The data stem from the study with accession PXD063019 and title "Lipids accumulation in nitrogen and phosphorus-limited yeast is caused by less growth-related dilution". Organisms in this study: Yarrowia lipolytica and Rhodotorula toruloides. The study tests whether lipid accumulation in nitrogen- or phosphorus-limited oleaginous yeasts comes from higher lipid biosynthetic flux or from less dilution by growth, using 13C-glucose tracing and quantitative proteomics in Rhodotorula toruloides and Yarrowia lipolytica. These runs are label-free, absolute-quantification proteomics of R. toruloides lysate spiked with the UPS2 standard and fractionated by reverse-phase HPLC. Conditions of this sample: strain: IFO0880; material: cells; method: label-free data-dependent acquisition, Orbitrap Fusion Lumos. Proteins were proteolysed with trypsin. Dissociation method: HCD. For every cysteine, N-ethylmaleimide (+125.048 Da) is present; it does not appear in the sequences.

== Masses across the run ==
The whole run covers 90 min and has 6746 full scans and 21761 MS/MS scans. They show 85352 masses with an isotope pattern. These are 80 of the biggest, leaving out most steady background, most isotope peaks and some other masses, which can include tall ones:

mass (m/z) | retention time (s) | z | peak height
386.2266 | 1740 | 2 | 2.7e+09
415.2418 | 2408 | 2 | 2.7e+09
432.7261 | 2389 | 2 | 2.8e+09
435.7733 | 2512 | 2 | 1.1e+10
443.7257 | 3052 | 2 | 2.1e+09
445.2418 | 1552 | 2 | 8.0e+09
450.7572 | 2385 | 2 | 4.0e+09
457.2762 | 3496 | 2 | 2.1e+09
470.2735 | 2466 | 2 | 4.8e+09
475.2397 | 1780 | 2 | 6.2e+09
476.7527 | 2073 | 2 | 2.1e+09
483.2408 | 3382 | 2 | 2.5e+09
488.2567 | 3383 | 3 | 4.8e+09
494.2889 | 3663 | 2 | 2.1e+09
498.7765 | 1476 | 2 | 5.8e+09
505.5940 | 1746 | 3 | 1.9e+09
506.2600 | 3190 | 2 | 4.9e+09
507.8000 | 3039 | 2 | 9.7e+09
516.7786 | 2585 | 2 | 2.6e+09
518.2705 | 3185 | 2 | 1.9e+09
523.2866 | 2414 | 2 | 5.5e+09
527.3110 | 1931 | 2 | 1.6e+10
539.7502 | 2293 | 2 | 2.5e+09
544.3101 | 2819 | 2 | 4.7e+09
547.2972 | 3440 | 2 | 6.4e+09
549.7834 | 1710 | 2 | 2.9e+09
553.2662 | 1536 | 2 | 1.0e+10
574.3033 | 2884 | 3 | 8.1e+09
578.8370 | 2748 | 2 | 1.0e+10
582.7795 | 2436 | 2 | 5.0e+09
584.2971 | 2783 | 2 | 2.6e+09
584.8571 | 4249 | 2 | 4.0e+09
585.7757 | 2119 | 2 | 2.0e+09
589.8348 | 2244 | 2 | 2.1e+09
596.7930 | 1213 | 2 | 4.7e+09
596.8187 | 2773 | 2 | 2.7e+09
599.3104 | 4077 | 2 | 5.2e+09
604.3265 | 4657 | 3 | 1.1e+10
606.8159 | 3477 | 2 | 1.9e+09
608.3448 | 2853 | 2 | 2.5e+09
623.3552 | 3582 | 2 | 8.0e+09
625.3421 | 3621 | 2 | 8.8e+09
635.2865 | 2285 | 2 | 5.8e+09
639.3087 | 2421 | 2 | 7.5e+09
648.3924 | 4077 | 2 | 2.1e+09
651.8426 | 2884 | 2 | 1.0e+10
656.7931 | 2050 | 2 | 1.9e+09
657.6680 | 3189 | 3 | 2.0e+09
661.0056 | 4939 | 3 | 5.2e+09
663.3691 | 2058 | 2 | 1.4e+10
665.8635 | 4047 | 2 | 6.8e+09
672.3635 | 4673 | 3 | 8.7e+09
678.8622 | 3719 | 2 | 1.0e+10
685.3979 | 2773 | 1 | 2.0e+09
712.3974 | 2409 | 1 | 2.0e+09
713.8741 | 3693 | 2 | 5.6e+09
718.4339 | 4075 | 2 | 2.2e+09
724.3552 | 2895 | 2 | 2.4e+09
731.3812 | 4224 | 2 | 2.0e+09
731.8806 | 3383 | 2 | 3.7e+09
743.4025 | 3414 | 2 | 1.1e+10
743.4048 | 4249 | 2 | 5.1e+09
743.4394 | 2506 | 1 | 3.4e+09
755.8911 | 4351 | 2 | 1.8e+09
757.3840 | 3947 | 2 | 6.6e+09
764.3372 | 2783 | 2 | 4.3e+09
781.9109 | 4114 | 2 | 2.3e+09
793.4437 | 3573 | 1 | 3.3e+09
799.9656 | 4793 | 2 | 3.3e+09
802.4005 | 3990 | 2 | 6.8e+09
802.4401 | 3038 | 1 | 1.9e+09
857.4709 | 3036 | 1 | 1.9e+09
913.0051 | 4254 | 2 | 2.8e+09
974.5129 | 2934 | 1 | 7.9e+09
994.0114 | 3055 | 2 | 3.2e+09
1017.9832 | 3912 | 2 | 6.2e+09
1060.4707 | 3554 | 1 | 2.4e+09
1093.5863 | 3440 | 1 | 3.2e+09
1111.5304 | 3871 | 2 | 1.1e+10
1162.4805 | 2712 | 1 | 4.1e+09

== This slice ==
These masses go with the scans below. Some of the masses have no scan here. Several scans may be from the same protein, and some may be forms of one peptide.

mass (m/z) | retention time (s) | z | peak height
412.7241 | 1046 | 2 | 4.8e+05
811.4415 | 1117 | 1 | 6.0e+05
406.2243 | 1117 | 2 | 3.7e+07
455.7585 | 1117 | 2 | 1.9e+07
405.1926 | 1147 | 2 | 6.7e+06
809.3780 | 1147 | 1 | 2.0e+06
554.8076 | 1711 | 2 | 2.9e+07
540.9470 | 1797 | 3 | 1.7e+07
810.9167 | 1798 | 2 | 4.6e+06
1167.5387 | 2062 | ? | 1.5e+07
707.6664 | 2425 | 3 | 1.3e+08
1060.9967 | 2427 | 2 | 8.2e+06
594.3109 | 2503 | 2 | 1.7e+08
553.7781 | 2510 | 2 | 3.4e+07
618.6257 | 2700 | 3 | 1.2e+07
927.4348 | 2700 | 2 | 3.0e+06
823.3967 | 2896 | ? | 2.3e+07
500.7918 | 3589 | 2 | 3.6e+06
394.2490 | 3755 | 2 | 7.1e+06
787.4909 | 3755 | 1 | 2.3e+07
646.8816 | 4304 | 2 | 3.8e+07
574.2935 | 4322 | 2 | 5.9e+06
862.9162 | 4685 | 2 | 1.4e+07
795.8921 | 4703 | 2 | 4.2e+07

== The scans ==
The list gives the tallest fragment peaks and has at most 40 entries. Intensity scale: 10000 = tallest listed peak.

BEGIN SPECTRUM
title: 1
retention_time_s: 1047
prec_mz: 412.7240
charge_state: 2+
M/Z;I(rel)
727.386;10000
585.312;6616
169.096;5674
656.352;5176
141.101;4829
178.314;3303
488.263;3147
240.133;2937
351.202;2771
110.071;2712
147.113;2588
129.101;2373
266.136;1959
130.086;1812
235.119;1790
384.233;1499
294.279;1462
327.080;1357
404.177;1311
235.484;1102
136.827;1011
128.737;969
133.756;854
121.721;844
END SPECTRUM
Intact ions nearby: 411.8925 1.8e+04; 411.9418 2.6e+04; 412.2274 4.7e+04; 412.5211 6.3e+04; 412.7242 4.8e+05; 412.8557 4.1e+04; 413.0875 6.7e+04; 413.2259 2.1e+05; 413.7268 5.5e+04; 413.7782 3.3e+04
Annotated peaks:
* 147.113 = y1
* 351.202 = y3
* 488.263 = y4
* 585.312 = y5
* 656.352 = y6
* 727.386 = y7
* 169.096 = b2
* 240.133 = b3
* 266.136 = b6++
* 129.101 = y1-H2O
* 130.086 = y1-NH3
* 141.101 = a2
* 235.119 = int(PH)
* 110.071 = imm(H)
Suggested sequence: PAAPHGFK (confidence 99%)
Protein: Alpha/Beta hydrolase fold (FGENESH: predicted gene_5.615, A0A0K3CBT0)

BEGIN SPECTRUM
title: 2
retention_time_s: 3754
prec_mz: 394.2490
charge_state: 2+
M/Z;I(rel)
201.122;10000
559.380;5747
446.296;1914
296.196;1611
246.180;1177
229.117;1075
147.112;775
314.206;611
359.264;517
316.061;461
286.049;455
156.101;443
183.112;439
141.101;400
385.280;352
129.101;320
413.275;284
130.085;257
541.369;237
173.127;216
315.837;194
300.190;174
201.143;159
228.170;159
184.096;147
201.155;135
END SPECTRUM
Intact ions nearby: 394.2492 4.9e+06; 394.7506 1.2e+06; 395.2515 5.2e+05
Annotated peaks:
* 147.112 = y1
* 246.180 = y2
* 359.264 = y3
* 446.296 = y4
* 559.380 = y5
* 229.117 = b2
* 129.101 = y1-H2O
* 130.085 = y1-NH3
* 228.170 = y2-H2O
* 541.369 = y5-H2O
* 201.122 = a2
* 314.206 = a3
* 300.190 = int(SLV)
* 413.275 = int(ISLV)
Suggested sequence: DIISLVK (confidence 99%)
Protein: MIF4G/MA4 domain-containing protein (FGENESH: predicted gene_1.313, A0A0K3C716)

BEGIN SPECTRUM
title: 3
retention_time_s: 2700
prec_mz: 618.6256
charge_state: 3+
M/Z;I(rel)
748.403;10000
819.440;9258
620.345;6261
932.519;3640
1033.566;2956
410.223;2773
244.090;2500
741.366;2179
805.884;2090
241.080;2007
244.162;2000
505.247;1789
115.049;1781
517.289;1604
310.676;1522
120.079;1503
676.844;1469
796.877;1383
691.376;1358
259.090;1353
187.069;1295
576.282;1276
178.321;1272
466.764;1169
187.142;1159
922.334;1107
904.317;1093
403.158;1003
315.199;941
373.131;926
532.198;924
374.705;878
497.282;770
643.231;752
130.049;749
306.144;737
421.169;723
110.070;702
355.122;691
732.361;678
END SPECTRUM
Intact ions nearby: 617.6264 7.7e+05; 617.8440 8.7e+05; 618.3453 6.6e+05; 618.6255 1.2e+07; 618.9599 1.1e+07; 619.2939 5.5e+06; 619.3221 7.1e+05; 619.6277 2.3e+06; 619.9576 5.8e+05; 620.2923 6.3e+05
Annotated peaks:
* 244.162 = y2
* 315.199 = y3
* 620.345 = y6
* 310.676 = y6++
* 691.376 = y7
* 748.403 = y8
* 374.705 = y8++
* 819.440 = y9
* 410.223 = y9++
* 932.519 = y10
* 466.764 = y10++
* 1033.566 = y11
* 517.289 = y11++
* 676.844 = y14++
* 741.366 = y15++
* 805.884 = y16++
* 115.049 = b2
* 244.090 = b3
* 373.131 = b4
* 922.334 = b9
* 732.361 = y15-H2O++
* 796.877 = y16-H2O++
* 355.122 = b4-H2O
* 904.317 = b9-H2O
* 187.069 = int(GE)
* 241.080 = int(EE-H2O)
* 259.090 = int(EE)
* 306.144 = int(GFT)
* 421.169 = int(DGFT)
* 110.070 = imm(H)
* 120.079 = imm(F)
Suggested sequence: GGEEEDGFTLAGAPHAAPK (confidence 99%)
Protein: BY PROTMAP: gi|472585176|gb|EMS22742.1| DNA dependent ATPase [Rhodosporidium toruloides NP11] gi|647400058|emb|CDR45163.1| RHTO0S10e05842g1_1 [Rhodosporidium toruloides] (FGENESH: predicted gene_6.160, A0A0K3CFN6)

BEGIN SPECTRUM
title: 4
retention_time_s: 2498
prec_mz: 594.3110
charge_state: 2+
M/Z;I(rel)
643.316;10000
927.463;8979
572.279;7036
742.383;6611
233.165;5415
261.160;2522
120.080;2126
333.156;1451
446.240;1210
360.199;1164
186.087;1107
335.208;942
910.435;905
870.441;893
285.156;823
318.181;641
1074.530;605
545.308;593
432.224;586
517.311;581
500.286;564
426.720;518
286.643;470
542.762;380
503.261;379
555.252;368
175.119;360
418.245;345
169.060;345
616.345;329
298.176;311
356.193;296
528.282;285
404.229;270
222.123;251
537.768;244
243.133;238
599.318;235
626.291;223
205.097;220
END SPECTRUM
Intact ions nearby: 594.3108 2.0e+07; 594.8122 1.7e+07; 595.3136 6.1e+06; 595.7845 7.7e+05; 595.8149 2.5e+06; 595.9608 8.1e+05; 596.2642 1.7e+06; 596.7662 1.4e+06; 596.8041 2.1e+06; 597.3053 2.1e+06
Annotated peaks:
* 175.119 = y1
* 360.199 = y3
* 572.279 = y5
* 286.643 = y5++
* 643.316 = y6
* 742.383 = y7
* 870.441 = y8
* 927.463 = y9
* 1074.530 = y10
* 537.768 = y10++
* 261.160 = b2
* 318.181 = b3
* 446.240 = b4
* 545.308 = b5
* 616.345 = b6
* 555.252 = y5-NH3
* 626.291 = y6-NH3
* 426.720 = y8-H2O++
* 910.435 = y9-NH3
* 528.282 = b5-NH3
* 599.318 = b6-NH3
* 233.165 = a2
* 418.245 = a4
* 517.311 = a5
* 186.087 = int(GQ)
* 205.097 = int(FG)
* 285.156 = int(GQV)
* 333.156 = int(FGQ)
* 356.193 = int(GQVA)
* 432.224 = int(FGQV)
* 120.080 = imm(F)
Suggested sequence: LFGQVAPDNAR (confidence 99%)
Protein: RHTO0S07e03026g1_1 (RHTO0S_07e03026g, A0A061AYR5)

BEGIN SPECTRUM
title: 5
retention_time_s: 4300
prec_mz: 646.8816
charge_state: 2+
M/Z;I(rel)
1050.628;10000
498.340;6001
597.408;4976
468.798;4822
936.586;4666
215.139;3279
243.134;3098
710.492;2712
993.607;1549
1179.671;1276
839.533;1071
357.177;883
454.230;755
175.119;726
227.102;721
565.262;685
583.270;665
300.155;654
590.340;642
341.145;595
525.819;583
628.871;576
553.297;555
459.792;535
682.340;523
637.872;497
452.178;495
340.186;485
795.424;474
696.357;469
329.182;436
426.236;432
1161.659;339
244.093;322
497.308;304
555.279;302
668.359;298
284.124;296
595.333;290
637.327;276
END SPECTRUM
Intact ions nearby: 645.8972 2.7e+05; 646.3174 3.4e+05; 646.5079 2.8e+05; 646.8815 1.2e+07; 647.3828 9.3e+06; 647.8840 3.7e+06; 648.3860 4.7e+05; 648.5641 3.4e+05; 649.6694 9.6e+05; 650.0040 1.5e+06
Annotated peaks:
* 175.119 = y1
* 498.340 = y4
* 597.408 = y5
* 710.492 = y6
* 839.533 = y7
* 936.586 = y8
* 468.798 = y8++
* 993.607 = y9
* 497.308 = y9++
* 1050.628 = y10
* 525.819 = y10++
* 1179.671 = y11
* 590.340 = y11++
* 243.134 = b2
* 300.155 = b3
* 357.177 = b4
* 454.230 = b5
* 583.270 = b6
* 696.357 = b7
* 795.424 = b8
* 459.792 = y8-H2O++
* 1161.659 = y11-H2O
* 565.262 = b6-H2O
* 215.139 = a2
* 329.182 = a4
* 426.236 = a5
* 555.279 = a6
* 668.359 = a7
* 637.872 = p-H2O++
* 227.102 = int(PE)
* 244.093 = int(EGG)
* 284.124 = int(GPE)
* 340.186 = int(PEI)
* 341.145 = int(EGGP)
Suggested sequence: IEGGPEIVPLIR (confidence 99%)
Protein: 3-methyl-2-oxobutanoate hydroxymethyltransferase (FGENESH: predicted gene_1.69, A0A0K3C5U5)

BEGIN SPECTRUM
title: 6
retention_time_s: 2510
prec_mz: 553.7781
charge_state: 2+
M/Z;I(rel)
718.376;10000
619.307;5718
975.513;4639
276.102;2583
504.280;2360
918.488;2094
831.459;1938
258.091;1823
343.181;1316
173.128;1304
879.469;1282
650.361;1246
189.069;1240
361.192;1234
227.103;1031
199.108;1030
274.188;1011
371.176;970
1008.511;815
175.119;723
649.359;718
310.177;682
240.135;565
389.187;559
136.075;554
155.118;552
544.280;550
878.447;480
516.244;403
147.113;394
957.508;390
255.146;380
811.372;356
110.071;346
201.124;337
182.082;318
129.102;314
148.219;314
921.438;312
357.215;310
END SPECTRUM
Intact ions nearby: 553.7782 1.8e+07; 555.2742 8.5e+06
Annotated peaks:
* 175.119 = y1
* 274.188 = y2
* 504.280 = y4
* 619.307 = y5
* 718.376 = y6
* 831.459 = y7
* 918.488 = y8
* 975.513 = y9
* 189.069 = b2
* 276.102 = b3
* 389.187 = b4
* 957.508 = y9-H2O
* 258.091 = b3-H2O
* 371.176 = b4-H2O
* 361.192 = a4
* 173.128 = int(SI-CO)
* 201.124 = int(SI)
* 357.215 = int(GSIV)
Suggested sequence: MGSIVDTEVR (confidence 99%)
Protein: Elongation factor G, mitochondrial (FGENESH: predicted gene_2.367, A0A0K3C9M7)

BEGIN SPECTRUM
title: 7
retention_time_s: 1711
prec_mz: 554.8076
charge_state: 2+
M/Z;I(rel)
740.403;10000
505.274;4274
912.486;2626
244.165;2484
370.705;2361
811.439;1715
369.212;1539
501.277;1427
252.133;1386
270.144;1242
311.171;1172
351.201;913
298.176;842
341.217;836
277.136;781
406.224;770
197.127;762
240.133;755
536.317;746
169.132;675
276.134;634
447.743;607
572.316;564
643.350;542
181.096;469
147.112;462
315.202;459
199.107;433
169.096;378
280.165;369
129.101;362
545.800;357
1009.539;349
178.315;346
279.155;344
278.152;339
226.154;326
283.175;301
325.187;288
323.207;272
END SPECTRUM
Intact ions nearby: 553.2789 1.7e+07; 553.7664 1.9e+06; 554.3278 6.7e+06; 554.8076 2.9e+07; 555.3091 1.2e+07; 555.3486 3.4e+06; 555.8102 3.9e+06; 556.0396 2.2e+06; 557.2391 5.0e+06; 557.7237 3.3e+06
Annotated peaks:
* 501.277 = y5
* 572.316 = y6
* 643.350 = y7
* 740.403 = y8
* 370.705 = y8++
* 811.439 = y9
* 406.224 = y9++
* 912.486 = y10
* 1009.539 = y11
* 505.274 = y11++
* 197.127 = b2
* 298.176 = b3
* 369.212 = b4
* 447.743 = y10-H2O++
* 280.165 = b3-H2O
* 351.201 = b4-H2O
* 169.132 = a2
* 341.217 = a4
* 545.800 = p-H2O++
* 169.096 = int(AP)
* 181.096 = int(PT-H2O)
* 199.107 = int(PT)
* 240.133 = int(APA)
* 252.133 = int(PTA-H2O)
* 270.144 = int(PTA)
* 311.171 = int(APAA)
Suggested sequence: VPTAPAAPATGR (confidence 99%)
Protein: MIF4G/MA4 domain-containing protein (FGENESH: predicted gene_1.313, A0A0K3C716)

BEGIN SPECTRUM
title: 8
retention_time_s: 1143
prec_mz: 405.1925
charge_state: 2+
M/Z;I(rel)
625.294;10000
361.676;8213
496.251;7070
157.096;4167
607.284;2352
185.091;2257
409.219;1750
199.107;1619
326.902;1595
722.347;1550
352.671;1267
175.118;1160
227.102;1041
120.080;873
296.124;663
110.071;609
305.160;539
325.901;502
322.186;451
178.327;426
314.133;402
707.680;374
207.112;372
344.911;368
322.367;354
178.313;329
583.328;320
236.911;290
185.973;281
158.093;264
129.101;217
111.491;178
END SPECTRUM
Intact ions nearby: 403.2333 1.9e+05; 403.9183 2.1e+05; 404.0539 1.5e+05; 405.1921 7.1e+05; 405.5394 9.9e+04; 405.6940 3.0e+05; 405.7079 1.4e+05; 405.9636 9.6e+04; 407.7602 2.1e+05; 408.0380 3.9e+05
Annotated peaks:
* 175.118 = y1
* 322.186 = y2
* 409.219 = y3
* 496.251 = y4
* 625.294 = y5
* 722.347 = y6
* 361.676 = y6++
* 185.091 = b2
* 314.133 = b3
* 158.093 = y1-NH3
* 305.160 = y2-NH3
* 607.284 = y5-H2O
* 352.671 = y6-H2O++
* 296.124 = b3-H2O
* 157.096 = a2
* 199.107 = int(PE-CO)
* 227.102 = int(PE)
* 120.080 = imm(F)
Suggested sequence: SPESSFR (confidence 99%)
Protein: Proteophosphoglycan ppg4 (FGENESH: predicted gene_12.35, A0A0K3CK00)

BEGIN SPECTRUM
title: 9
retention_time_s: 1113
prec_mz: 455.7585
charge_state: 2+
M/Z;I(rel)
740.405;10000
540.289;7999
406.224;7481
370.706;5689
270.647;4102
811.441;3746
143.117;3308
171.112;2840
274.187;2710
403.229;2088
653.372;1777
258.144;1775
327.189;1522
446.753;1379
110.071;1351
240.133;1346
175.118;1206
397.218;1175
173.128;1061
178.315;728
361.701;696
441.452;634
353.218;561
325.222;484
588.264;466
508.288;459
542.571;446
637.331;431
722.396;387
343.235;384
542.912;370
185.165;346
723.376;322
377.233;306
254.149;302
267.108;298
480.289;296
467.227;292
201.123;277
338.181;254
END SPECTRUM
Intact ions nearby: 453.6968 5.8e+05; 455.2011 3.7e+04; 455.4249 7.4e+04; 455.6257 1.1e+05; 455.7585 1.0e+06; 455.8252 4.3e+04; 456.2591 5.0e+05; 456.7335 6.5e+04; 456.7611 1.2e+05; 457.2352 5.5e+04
Annotated peaks:
* 175.118 = y1
* 274.187 = y2
* 403.229 = y3
* 540.289 = y4
* 270.647 = y4++
* 653.372 = y5
* 327.189 = y5++
* 740.405 = y6
* 370.706 = y6++
* 811.441 = y7
* 406.224 = y7++
* 171.112 = b2
* 258.144 = b3
* 508.288 = b5
* 637.331 = b6
* 722.396 = y6-H2O
* 723.376 = y6-NH3
* 361.701 = y6-H2O++
* 397.218 = y7-H2O++
* 240.133 = b3-H2O
* 353.218 = b4-H2O
* 143.117 = a2
* 480.289 = a5
* 446.753 = p-H2O++
* 173.128 = int(SI-CO)
* 201.123 = int(SI)
* 267.108 = int(HE)
* 338.181 = int(SIH)
* 467.227 = int(SIHE)
* 110.071 = imm(H)
Suggested sequence: VASIHEVR (confidence 99%)
Protein: Elongation factor G, mitochondrial (FGENESH: predicted gene_2.367, A0A0K3C9M7)

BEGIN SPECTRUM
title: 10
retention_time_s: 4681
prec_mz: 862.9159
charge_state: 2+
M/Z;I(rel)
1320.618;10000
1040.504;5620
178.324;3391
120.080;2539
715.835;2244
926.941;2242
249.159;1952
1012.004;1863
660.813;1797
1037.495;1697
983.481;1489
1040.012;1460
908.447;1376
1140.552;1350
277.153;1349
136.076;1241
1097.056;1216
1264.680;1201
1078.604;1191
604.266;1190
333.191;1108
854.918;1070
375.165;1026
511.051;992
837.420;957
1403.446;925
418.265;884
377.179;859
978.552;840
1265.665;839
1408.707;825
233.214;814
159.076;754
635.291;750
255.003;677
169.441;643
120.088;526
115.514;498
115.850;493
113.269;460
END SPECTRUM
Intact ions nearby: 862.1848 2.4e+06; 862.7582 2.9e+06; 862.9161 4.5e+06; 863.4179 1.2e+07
Annotated peaks:
* 333.191 = y3
* 837.420 = y7
* 908.447 = y8
* 1037.495 = y9
* 1320.618 = y11
* 660.813 = y11++
* 277.153 = b2
* 715.835 = y12-H2O++
* 249.159 = a2
* 159.076 = int(SA)
* 120.080 = imm(F)
* 136.076 = imm(Y)
Suggested sequence: YIQPWEAEFLDSAR (confidence 90%)
Protein: RHTO0S07e03026g1_1 (RHTO0S_07e03026g, A0A061AYR5)

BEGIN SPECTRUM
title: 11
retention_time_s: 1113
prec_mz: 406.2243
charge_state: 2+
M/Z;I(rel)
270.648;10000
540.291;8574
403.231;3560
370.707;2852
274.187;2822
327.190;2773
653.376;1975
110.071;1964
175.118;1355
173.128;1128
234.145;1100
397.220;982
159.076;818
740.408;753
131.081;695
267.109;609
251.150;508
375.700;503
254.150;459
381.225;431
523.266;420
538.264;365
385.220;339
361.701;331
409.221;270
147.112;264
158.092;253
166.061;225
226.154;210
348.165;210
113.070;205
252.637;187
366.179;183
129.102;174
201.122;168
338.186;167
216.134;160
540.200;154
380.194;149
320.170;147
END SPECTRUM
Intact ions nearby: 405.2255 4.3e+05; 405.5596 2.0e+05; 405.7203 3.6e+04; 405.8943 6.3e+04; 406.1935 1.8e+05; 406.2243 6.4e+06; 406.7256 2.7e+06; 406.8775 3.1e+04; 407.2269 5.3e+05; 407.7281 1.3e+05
Compared with scan 9, the neutral mass is about 99.07 Da lighter. The two peak together, so the shorter may have broken off the longer in the ion source. Shared peaks include that scan's y2, y3, y4, y4++, y5, y5++, y6 and y6++. Moved by the same mass: scan 9's b3 to 159.076 (b2 here), b5 to 409.221 (b4 here), b6 to 538.264 (b5 here).
Annotated peaks:
* 175.118 = y1
* 274.187 = y2
* 403.231 = y3
* 540.291 = y4
* 270.648 = y4++
* 653.376 = y5
* 327.190 = y5++
* 740.408 = y6
* 370.707 = y6++
* 159.076 = b2
* 409.221 = b4
* 538.264 = b5
* 158.092 = y1-NH3
* 385.220 = y3-H2O
* 523.266 = y4-NH3
* 361.701 = y6-H2O++
* 254.150 = b3-H2O
* 131.081 = a2
* 381.225 = a4
* 397.220 = p-H2O++
* 173.128 = int(SI-CO)
* 201.122 = int(SI)
* 251.150 = int(IH)
* 267.109 = int(HE)
* 320.170 = int(SIH-H2O)
* 338.186 = int(SIH)
* 348.165 = int(HEV-H2O)
* 366.179 = int(HEV)
* 380.194 = int(IHE)
* 110.071 = imm(H)
Suggested sequence: ASIHEVR (confidence 99%)
Protein: Elongation factor G, mitochondrial (FGENESH: predicted gene_2.367, A0A0K3C9M7)

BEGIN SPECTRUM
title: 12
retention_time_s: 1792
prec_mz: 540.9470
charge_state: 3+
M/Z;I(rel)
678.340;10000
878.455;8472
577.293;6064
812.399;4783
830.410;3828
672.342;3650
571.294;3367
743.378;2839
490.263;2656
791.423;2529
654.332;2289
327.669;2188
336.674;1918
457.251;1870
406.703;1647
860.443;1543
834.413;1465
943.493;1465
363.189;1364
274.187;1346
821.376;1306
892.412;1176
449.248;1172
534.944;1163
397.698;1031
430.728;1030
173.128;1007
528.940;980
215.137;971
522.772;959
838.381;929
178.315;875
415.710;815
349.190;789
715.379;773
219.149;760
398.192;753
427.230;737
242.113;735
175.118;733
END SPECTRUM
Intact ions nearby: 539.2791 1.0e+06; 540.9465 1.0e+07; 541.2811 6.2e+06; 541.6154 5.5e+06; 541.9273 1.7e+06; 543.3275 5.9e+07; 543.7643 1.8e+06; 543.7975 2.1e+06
Annotated peaks:
* 175.118 = y1
* 274.187 = y2
* 490.263 = y4
* 577.293 = y5
* 678.340 = y6
* 791.423 = y7
* 878.455 = y8
* 457.251 = b4
* 571.294 = b5
* 672.342 = b6
* 336.674 = b6++
* 743.378 = b7
* 830.410 = b8
* 415.710 = b8++
* 943.493 = b9
* 522.772 = b10++
* 860.443 = y8-H2O
* 430.728 = y8-H2O++
* 654.332 = b6-H2O
* 327.669 = b6-H2O++
* 363.189 = b7-H2O++
* 812.399 = b8-H2O
* 406.703 = b8-H2O++
* 715.379 = a7
* 534.944 = p-H2O+++
* 215.137 = int(LT)
Suggested sequence: RNSVNTASLTSSEVR (confidence 99%)
Protein: RHTO0S07e03026g1_1 (RHTO0S_07e03026g, A0A061AYR5)

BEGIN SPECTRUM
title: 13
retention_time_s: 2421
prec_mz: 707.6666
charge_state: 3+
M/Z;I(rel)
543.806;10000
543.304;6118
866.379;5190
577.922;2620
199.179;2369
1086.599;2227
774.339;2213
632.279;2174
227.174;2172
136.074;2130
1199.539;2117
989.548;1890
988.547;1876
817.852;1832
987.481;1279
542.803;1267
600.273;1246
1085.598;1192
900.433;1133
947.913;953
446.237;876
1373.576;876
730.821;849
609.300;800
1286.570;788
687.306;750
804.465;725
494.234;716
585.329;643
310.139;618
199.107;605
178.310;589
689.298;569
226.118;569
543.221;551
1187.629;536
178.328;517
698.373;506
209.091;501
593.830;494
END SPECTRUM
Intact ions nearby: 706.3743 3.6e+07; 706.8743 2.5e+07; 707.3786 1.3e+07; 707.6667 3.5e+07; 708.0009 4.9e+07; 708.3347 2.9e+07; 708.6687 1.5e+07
Annotated peaks:
* 446.237 = y4
* 609.300 = y5
* 900.433 = y8
* 494.234 = y9++
* 1199.539 = y11
* 600.273 = y11++
* 1286.570 = y12
* 687.306 = y13++
* 730.821 = y14++
* 774.339 = y15++
* 817.852 = y16++
* 866.379 = y17++
* 577.922 = y17+++
* 947.913 = y18++
* 632.279 = y18+++
* 227.174 = b2
* 199.179 = a2
* 136.074 = imm(Y)
Suggested sequence: LLYPSSSSSPDSPGHYSPSR (confidence 99%)
Protein: Programmed cell death protein 2, C-terminal putative domain-domain containing protein (AAT19DRAFT_9205, A0A2T0AJE9)

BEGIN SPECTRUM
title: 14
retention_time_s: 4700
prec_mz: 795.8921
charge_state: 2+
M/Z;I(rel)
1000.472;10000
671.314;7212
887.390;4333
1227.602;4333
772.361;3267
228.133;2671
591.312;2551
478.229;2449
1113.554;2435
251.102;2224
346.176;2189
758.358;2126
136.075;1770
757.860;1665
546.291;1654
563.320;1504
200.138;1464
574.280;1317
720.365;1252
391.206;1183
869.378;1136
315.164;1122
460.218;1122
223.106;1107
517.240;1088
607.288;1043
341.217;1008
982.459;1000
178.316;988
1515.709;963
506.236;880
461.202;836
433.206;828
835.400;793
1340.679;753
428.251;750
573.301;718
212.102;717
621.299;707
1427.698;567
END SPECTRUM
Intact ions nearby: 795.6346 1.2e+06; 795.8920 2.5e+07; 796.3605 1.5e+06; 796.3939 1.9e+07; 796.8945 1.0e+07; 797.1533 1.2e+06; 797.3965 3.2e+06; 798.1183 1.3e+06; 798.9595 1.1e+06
Annotated peaks:
* 517.240 = y4
* 671.314 = y6
* 772.361 = y7
* 887.390 = y8
* 1000.472 = y9
* 1113.554 = y10
* 1227.602 = y11
* 1340.679 = y12
* 251.102 = b2
* 478.229 = b4
* 591.312 = b5
* 869.378 = y8-H2O
* 982.459 = y9-H2O
* 346.176 = b3-H2O
* 460.218 = b4-H2O
* 461.202 = b4-NH3
* 573.301 = b5-H2O
* 574.280 = b5-NH3
* 223.106 = a2
* 563.320 = a5
* 200.138 = int(IN-CO)
* 228.133 = int(IN)
* 315.164 = int(SIN)
* 341.217 = int(INI)
* 391.206 = int(PGHV)
* 428.251 = int(SINI)
* 506.236 = int(PGHVD)
* 136.075 = imm(Y)
Suggested sequence: YSINIIDTPGHVDF (confidence 99%)
Protein: Elongation factor G, mitochondrial (FGENESH: predicted gene_2.367, A0A0K3C9M7)

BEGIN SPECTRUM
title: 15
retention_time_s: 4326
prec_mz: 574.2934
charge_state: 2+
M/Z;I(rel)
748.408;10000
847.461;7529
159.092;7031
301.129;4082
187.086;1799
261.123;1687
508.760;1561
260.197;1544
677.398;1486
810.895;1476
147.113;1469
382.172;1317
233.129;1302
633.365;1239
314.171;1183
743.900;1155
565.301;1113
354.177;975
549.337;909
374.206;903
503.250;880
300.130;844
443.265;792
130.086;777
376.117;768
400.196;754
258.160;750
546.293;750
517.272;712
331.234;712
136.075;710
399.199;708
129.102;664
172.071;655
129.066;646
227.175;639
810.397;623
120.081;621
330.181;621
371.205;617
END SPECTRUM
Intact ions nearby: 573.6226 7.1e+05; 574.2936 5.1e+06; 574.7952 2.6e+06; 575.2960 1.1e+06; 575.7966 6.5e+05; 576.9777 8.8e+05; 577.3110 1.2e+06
Annotated peaks:
* 147.113 = y1
* 260.197 = y2
* 633.365 = y5
* 847.461 = y7
* 517.272 = y8++
* 301.129 = b3
* 400.196 = b4
* 129.102 = y1-H2O
* 130.086 = y1-NH3
* 508.760 = y8-NH3++
* 227.175 = int(IL)
* 376.117 = int(DEM)
* 159.092 = imm(W)
Suggested sequence: GGWVDEMILK (confidence 99%)
Protein: 4-nitrophenylphosphatase (Rt10032_c03g1414, A0A511KAJ1)

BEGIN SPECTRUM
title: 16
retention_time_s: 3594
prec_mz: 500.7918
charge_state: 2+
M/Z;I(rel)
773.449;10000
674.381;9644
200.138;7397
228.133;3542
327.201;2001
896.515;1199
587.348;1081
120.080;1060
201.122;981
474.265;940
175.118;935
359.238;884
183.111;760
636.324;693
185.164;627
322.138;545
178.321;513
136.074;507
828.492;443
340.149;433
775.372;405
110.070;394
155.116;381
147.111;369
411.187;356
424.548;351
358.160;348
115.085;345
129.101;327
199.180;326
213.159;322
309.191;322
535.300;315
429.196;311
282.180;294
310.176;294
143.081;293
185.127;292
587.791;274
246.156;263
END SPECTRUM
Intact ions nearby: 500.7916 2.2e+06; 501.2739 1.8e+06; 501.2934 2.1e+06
Annotated peaks:
* 175.118 = y1
* 246.156 = y2
* 359.238 = y3
* 474.265 = y4
* 587.348 = y5
* 674.381 = y6
* 773.449 = y7
* 228.133 = b2
* 327.201 = b3
* 309.191 = b3-H2O
* 310.176 = b3-NH3
* 200.138 = a2
* 183.111 = int(SL-H2O)
* 185.127 = int(IA)
* 185.164 = int(LV-CO)
* 201.122 = int(SL)
* 213.159 = int(LV)
Suggested sequence: NLVSLDIAR (confidence 99%)
Protein: BY PROTMAP: gi|472585176|gb|EMS22742.1| DNA dependent ATPase [Rhodosporidium toruloides NP11] gi|647400058|emb|CDR45163.1| RHTO0S10e05842g1_1 [Rhodosporidium toruloides] (FGENESH: predicted gene_6.160, A0A0K3CFN6)

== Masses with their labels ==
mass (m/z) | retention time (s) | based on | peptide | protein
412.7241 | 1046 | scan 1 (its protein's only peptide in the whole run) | PAAPHGFK | Alpha/Beta hydrolase fold (A0A0K3CBT0) (rests on one peptide)
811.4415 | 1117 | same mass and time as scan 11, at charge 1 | ASIHEVR | Elongation factor G, mitochondrial (A0A0K3C9M7)
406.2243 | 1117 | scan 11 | ASIHEVR | Elongation factor G, mitochondrial (A0A0K3C9M7)
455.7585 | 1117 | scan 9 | VASIHEVR | Elongation factor G, mitochondrial (A0A0K3C9M7)
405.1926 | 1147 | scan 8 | SPESSFR | Proteophosphoglycan ppg4 (A0A0K3CK00)
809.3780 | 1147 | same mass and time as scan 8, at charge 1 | SPESSFR | Proteophosphoglycan ppg4 (A0A0K3CK00)
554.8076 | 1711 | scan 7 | VPTAPAAPATGR | MIF4G/MA4 domain-containing protein (A0A0K3C716)
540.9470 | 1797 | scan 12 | RNSVNTASLTSSEVR | RHTO0S07e03026g1_1 (A0A061AYR5)
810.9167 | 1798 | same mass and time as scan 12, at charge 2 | RNSVNTASLTSSEVR | RHTO0S07e03026g1_1 (A0A061AYR5)
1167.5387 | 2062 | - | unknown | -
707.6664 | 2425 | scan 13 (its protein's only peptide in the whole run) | LLYPSSSSSPDSPGHYSPSR | Programmed cell death protein 2, C-terminal putative domain-domain containing protein (A0A2T0AJE9) (rests on one peptide)
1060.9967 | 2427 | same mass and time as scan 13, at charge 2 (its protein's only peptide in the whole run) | LLYPSSSSSPDSPGHYSPSR | Programmed cell death protein 2, C-terminal putative domain-domain containing protein (A0A2T0AJE9) (rests on one peptide)
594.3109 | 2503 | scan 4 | LFGQVAPDNAR | RHTO0S07e03026g1_1 (A0A061AYR5)
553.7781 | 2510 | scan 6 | MGSIVDTEVR | Elongation factor G, mitochondrial (A0A0K3C9M7)
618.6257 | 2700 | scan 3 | GGEEEDGFTLAGAPHAAPK | BY PROTMAP: gi|472585176|gb|EMS22742.1| DNA dependent ATPase [Rhodosporidium toruloides NP11] gi|647400058|emb|CDR45163.1| RHTO0S10e05842g1_1 [Rhodosporidium toruloides] (A0A0K3CFN6)
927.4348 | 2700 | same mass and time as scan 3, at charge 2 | GGEEEDGFTLAGAPHAAPK | BY PROTMAP: gi|472585176|gb|EMS22742.1| DNA dependent ATPase [Rhodosporidium toruloides NP11] gi|647400058|emb|CDR45163.1| RHTO0S10e05842g1_1 [Rhodosporidium toruloides] (A0A0K3CFN6)
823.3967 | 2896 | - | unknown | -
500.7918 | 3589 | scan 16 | NLVSLDIAR | BY PROTMAP: gi|472585176|gb|EMS22742.1| DNA dependent ATPase [Rhodosporidium toruloides NP11] gi|647400058|emb|CDR45163.1| RHTO0S10e05842g1_1 [Rhodosporidium toruloides] (A0A0K3CFN6)
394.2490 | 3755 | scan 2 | DIISLVK | MIF4G/MA4 domain-containing protein (A0A0K3C716)
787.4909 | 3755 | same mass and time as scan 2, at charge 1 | DIISLVK | MIF4G/MA4 domain-containing protein (A0A0K3C716)
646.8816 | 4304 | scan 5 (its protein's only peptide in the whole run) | IEGGPEIVPLIR | 3-methyl-2-oxobutanoate hydroxymethyltransferase (A0A0K3C5U5) (rests on one peptide)
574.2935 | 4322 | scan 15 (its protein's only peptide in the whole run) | GGWVDEMILK | 4-nitrophenylphosphatase (A0A511KAJ1) (rests on one peptide)
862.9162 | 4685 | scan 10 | YIQPWEAEFLDSAR | RHTO0S07e03026g1_1 (A0A061AYR5)
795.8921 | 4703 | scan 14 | YSINIIDTPGHVDF | Elongation factor G, mitochondrial (A0A0K3C9M7)

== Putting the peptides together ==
- Scans 2 and 7: 2 peptides of MIF4G/MA4 domain-containing protein (FGENESH: predicted gene_1.313, A0A0K3C716). These scans cover residues 344-355 and 580-586 of its 953 residues.
- Scans 3 and 16: 2 peptides of BY PROTMAP: gi|472585176|gb|EMS22742.1| DNA dependent ATPase [Rhodosporidium toruloides NP11] gi|647400058|emb|CDR45163.1| RHTO0S10e05842g1_1 [Rhodosporidium toruloides] (FGENESH: predicted gene_6.160, A0A0K3CFN6). These scans cover residues 135-153 and 419-427 of its 641 residues.
- Scans 4, 10 and 12: 3 peptides of RHTO0S07e03026g1_1 (RHTO0S_07e03026g, A0A061AYR5). These scans cover residues 1384-1397, 2007-2021 and 2141-2151 of its 2347 residues.
- Scans 6, 9, 11 and 14: 4 peptides of Elongation factor G, mitochondrial (FGENESH: predicted gene_2.367, A0A0K3C9M7). These scans cover residues 111-118, 163-176 and 718-727 of its 789 residues.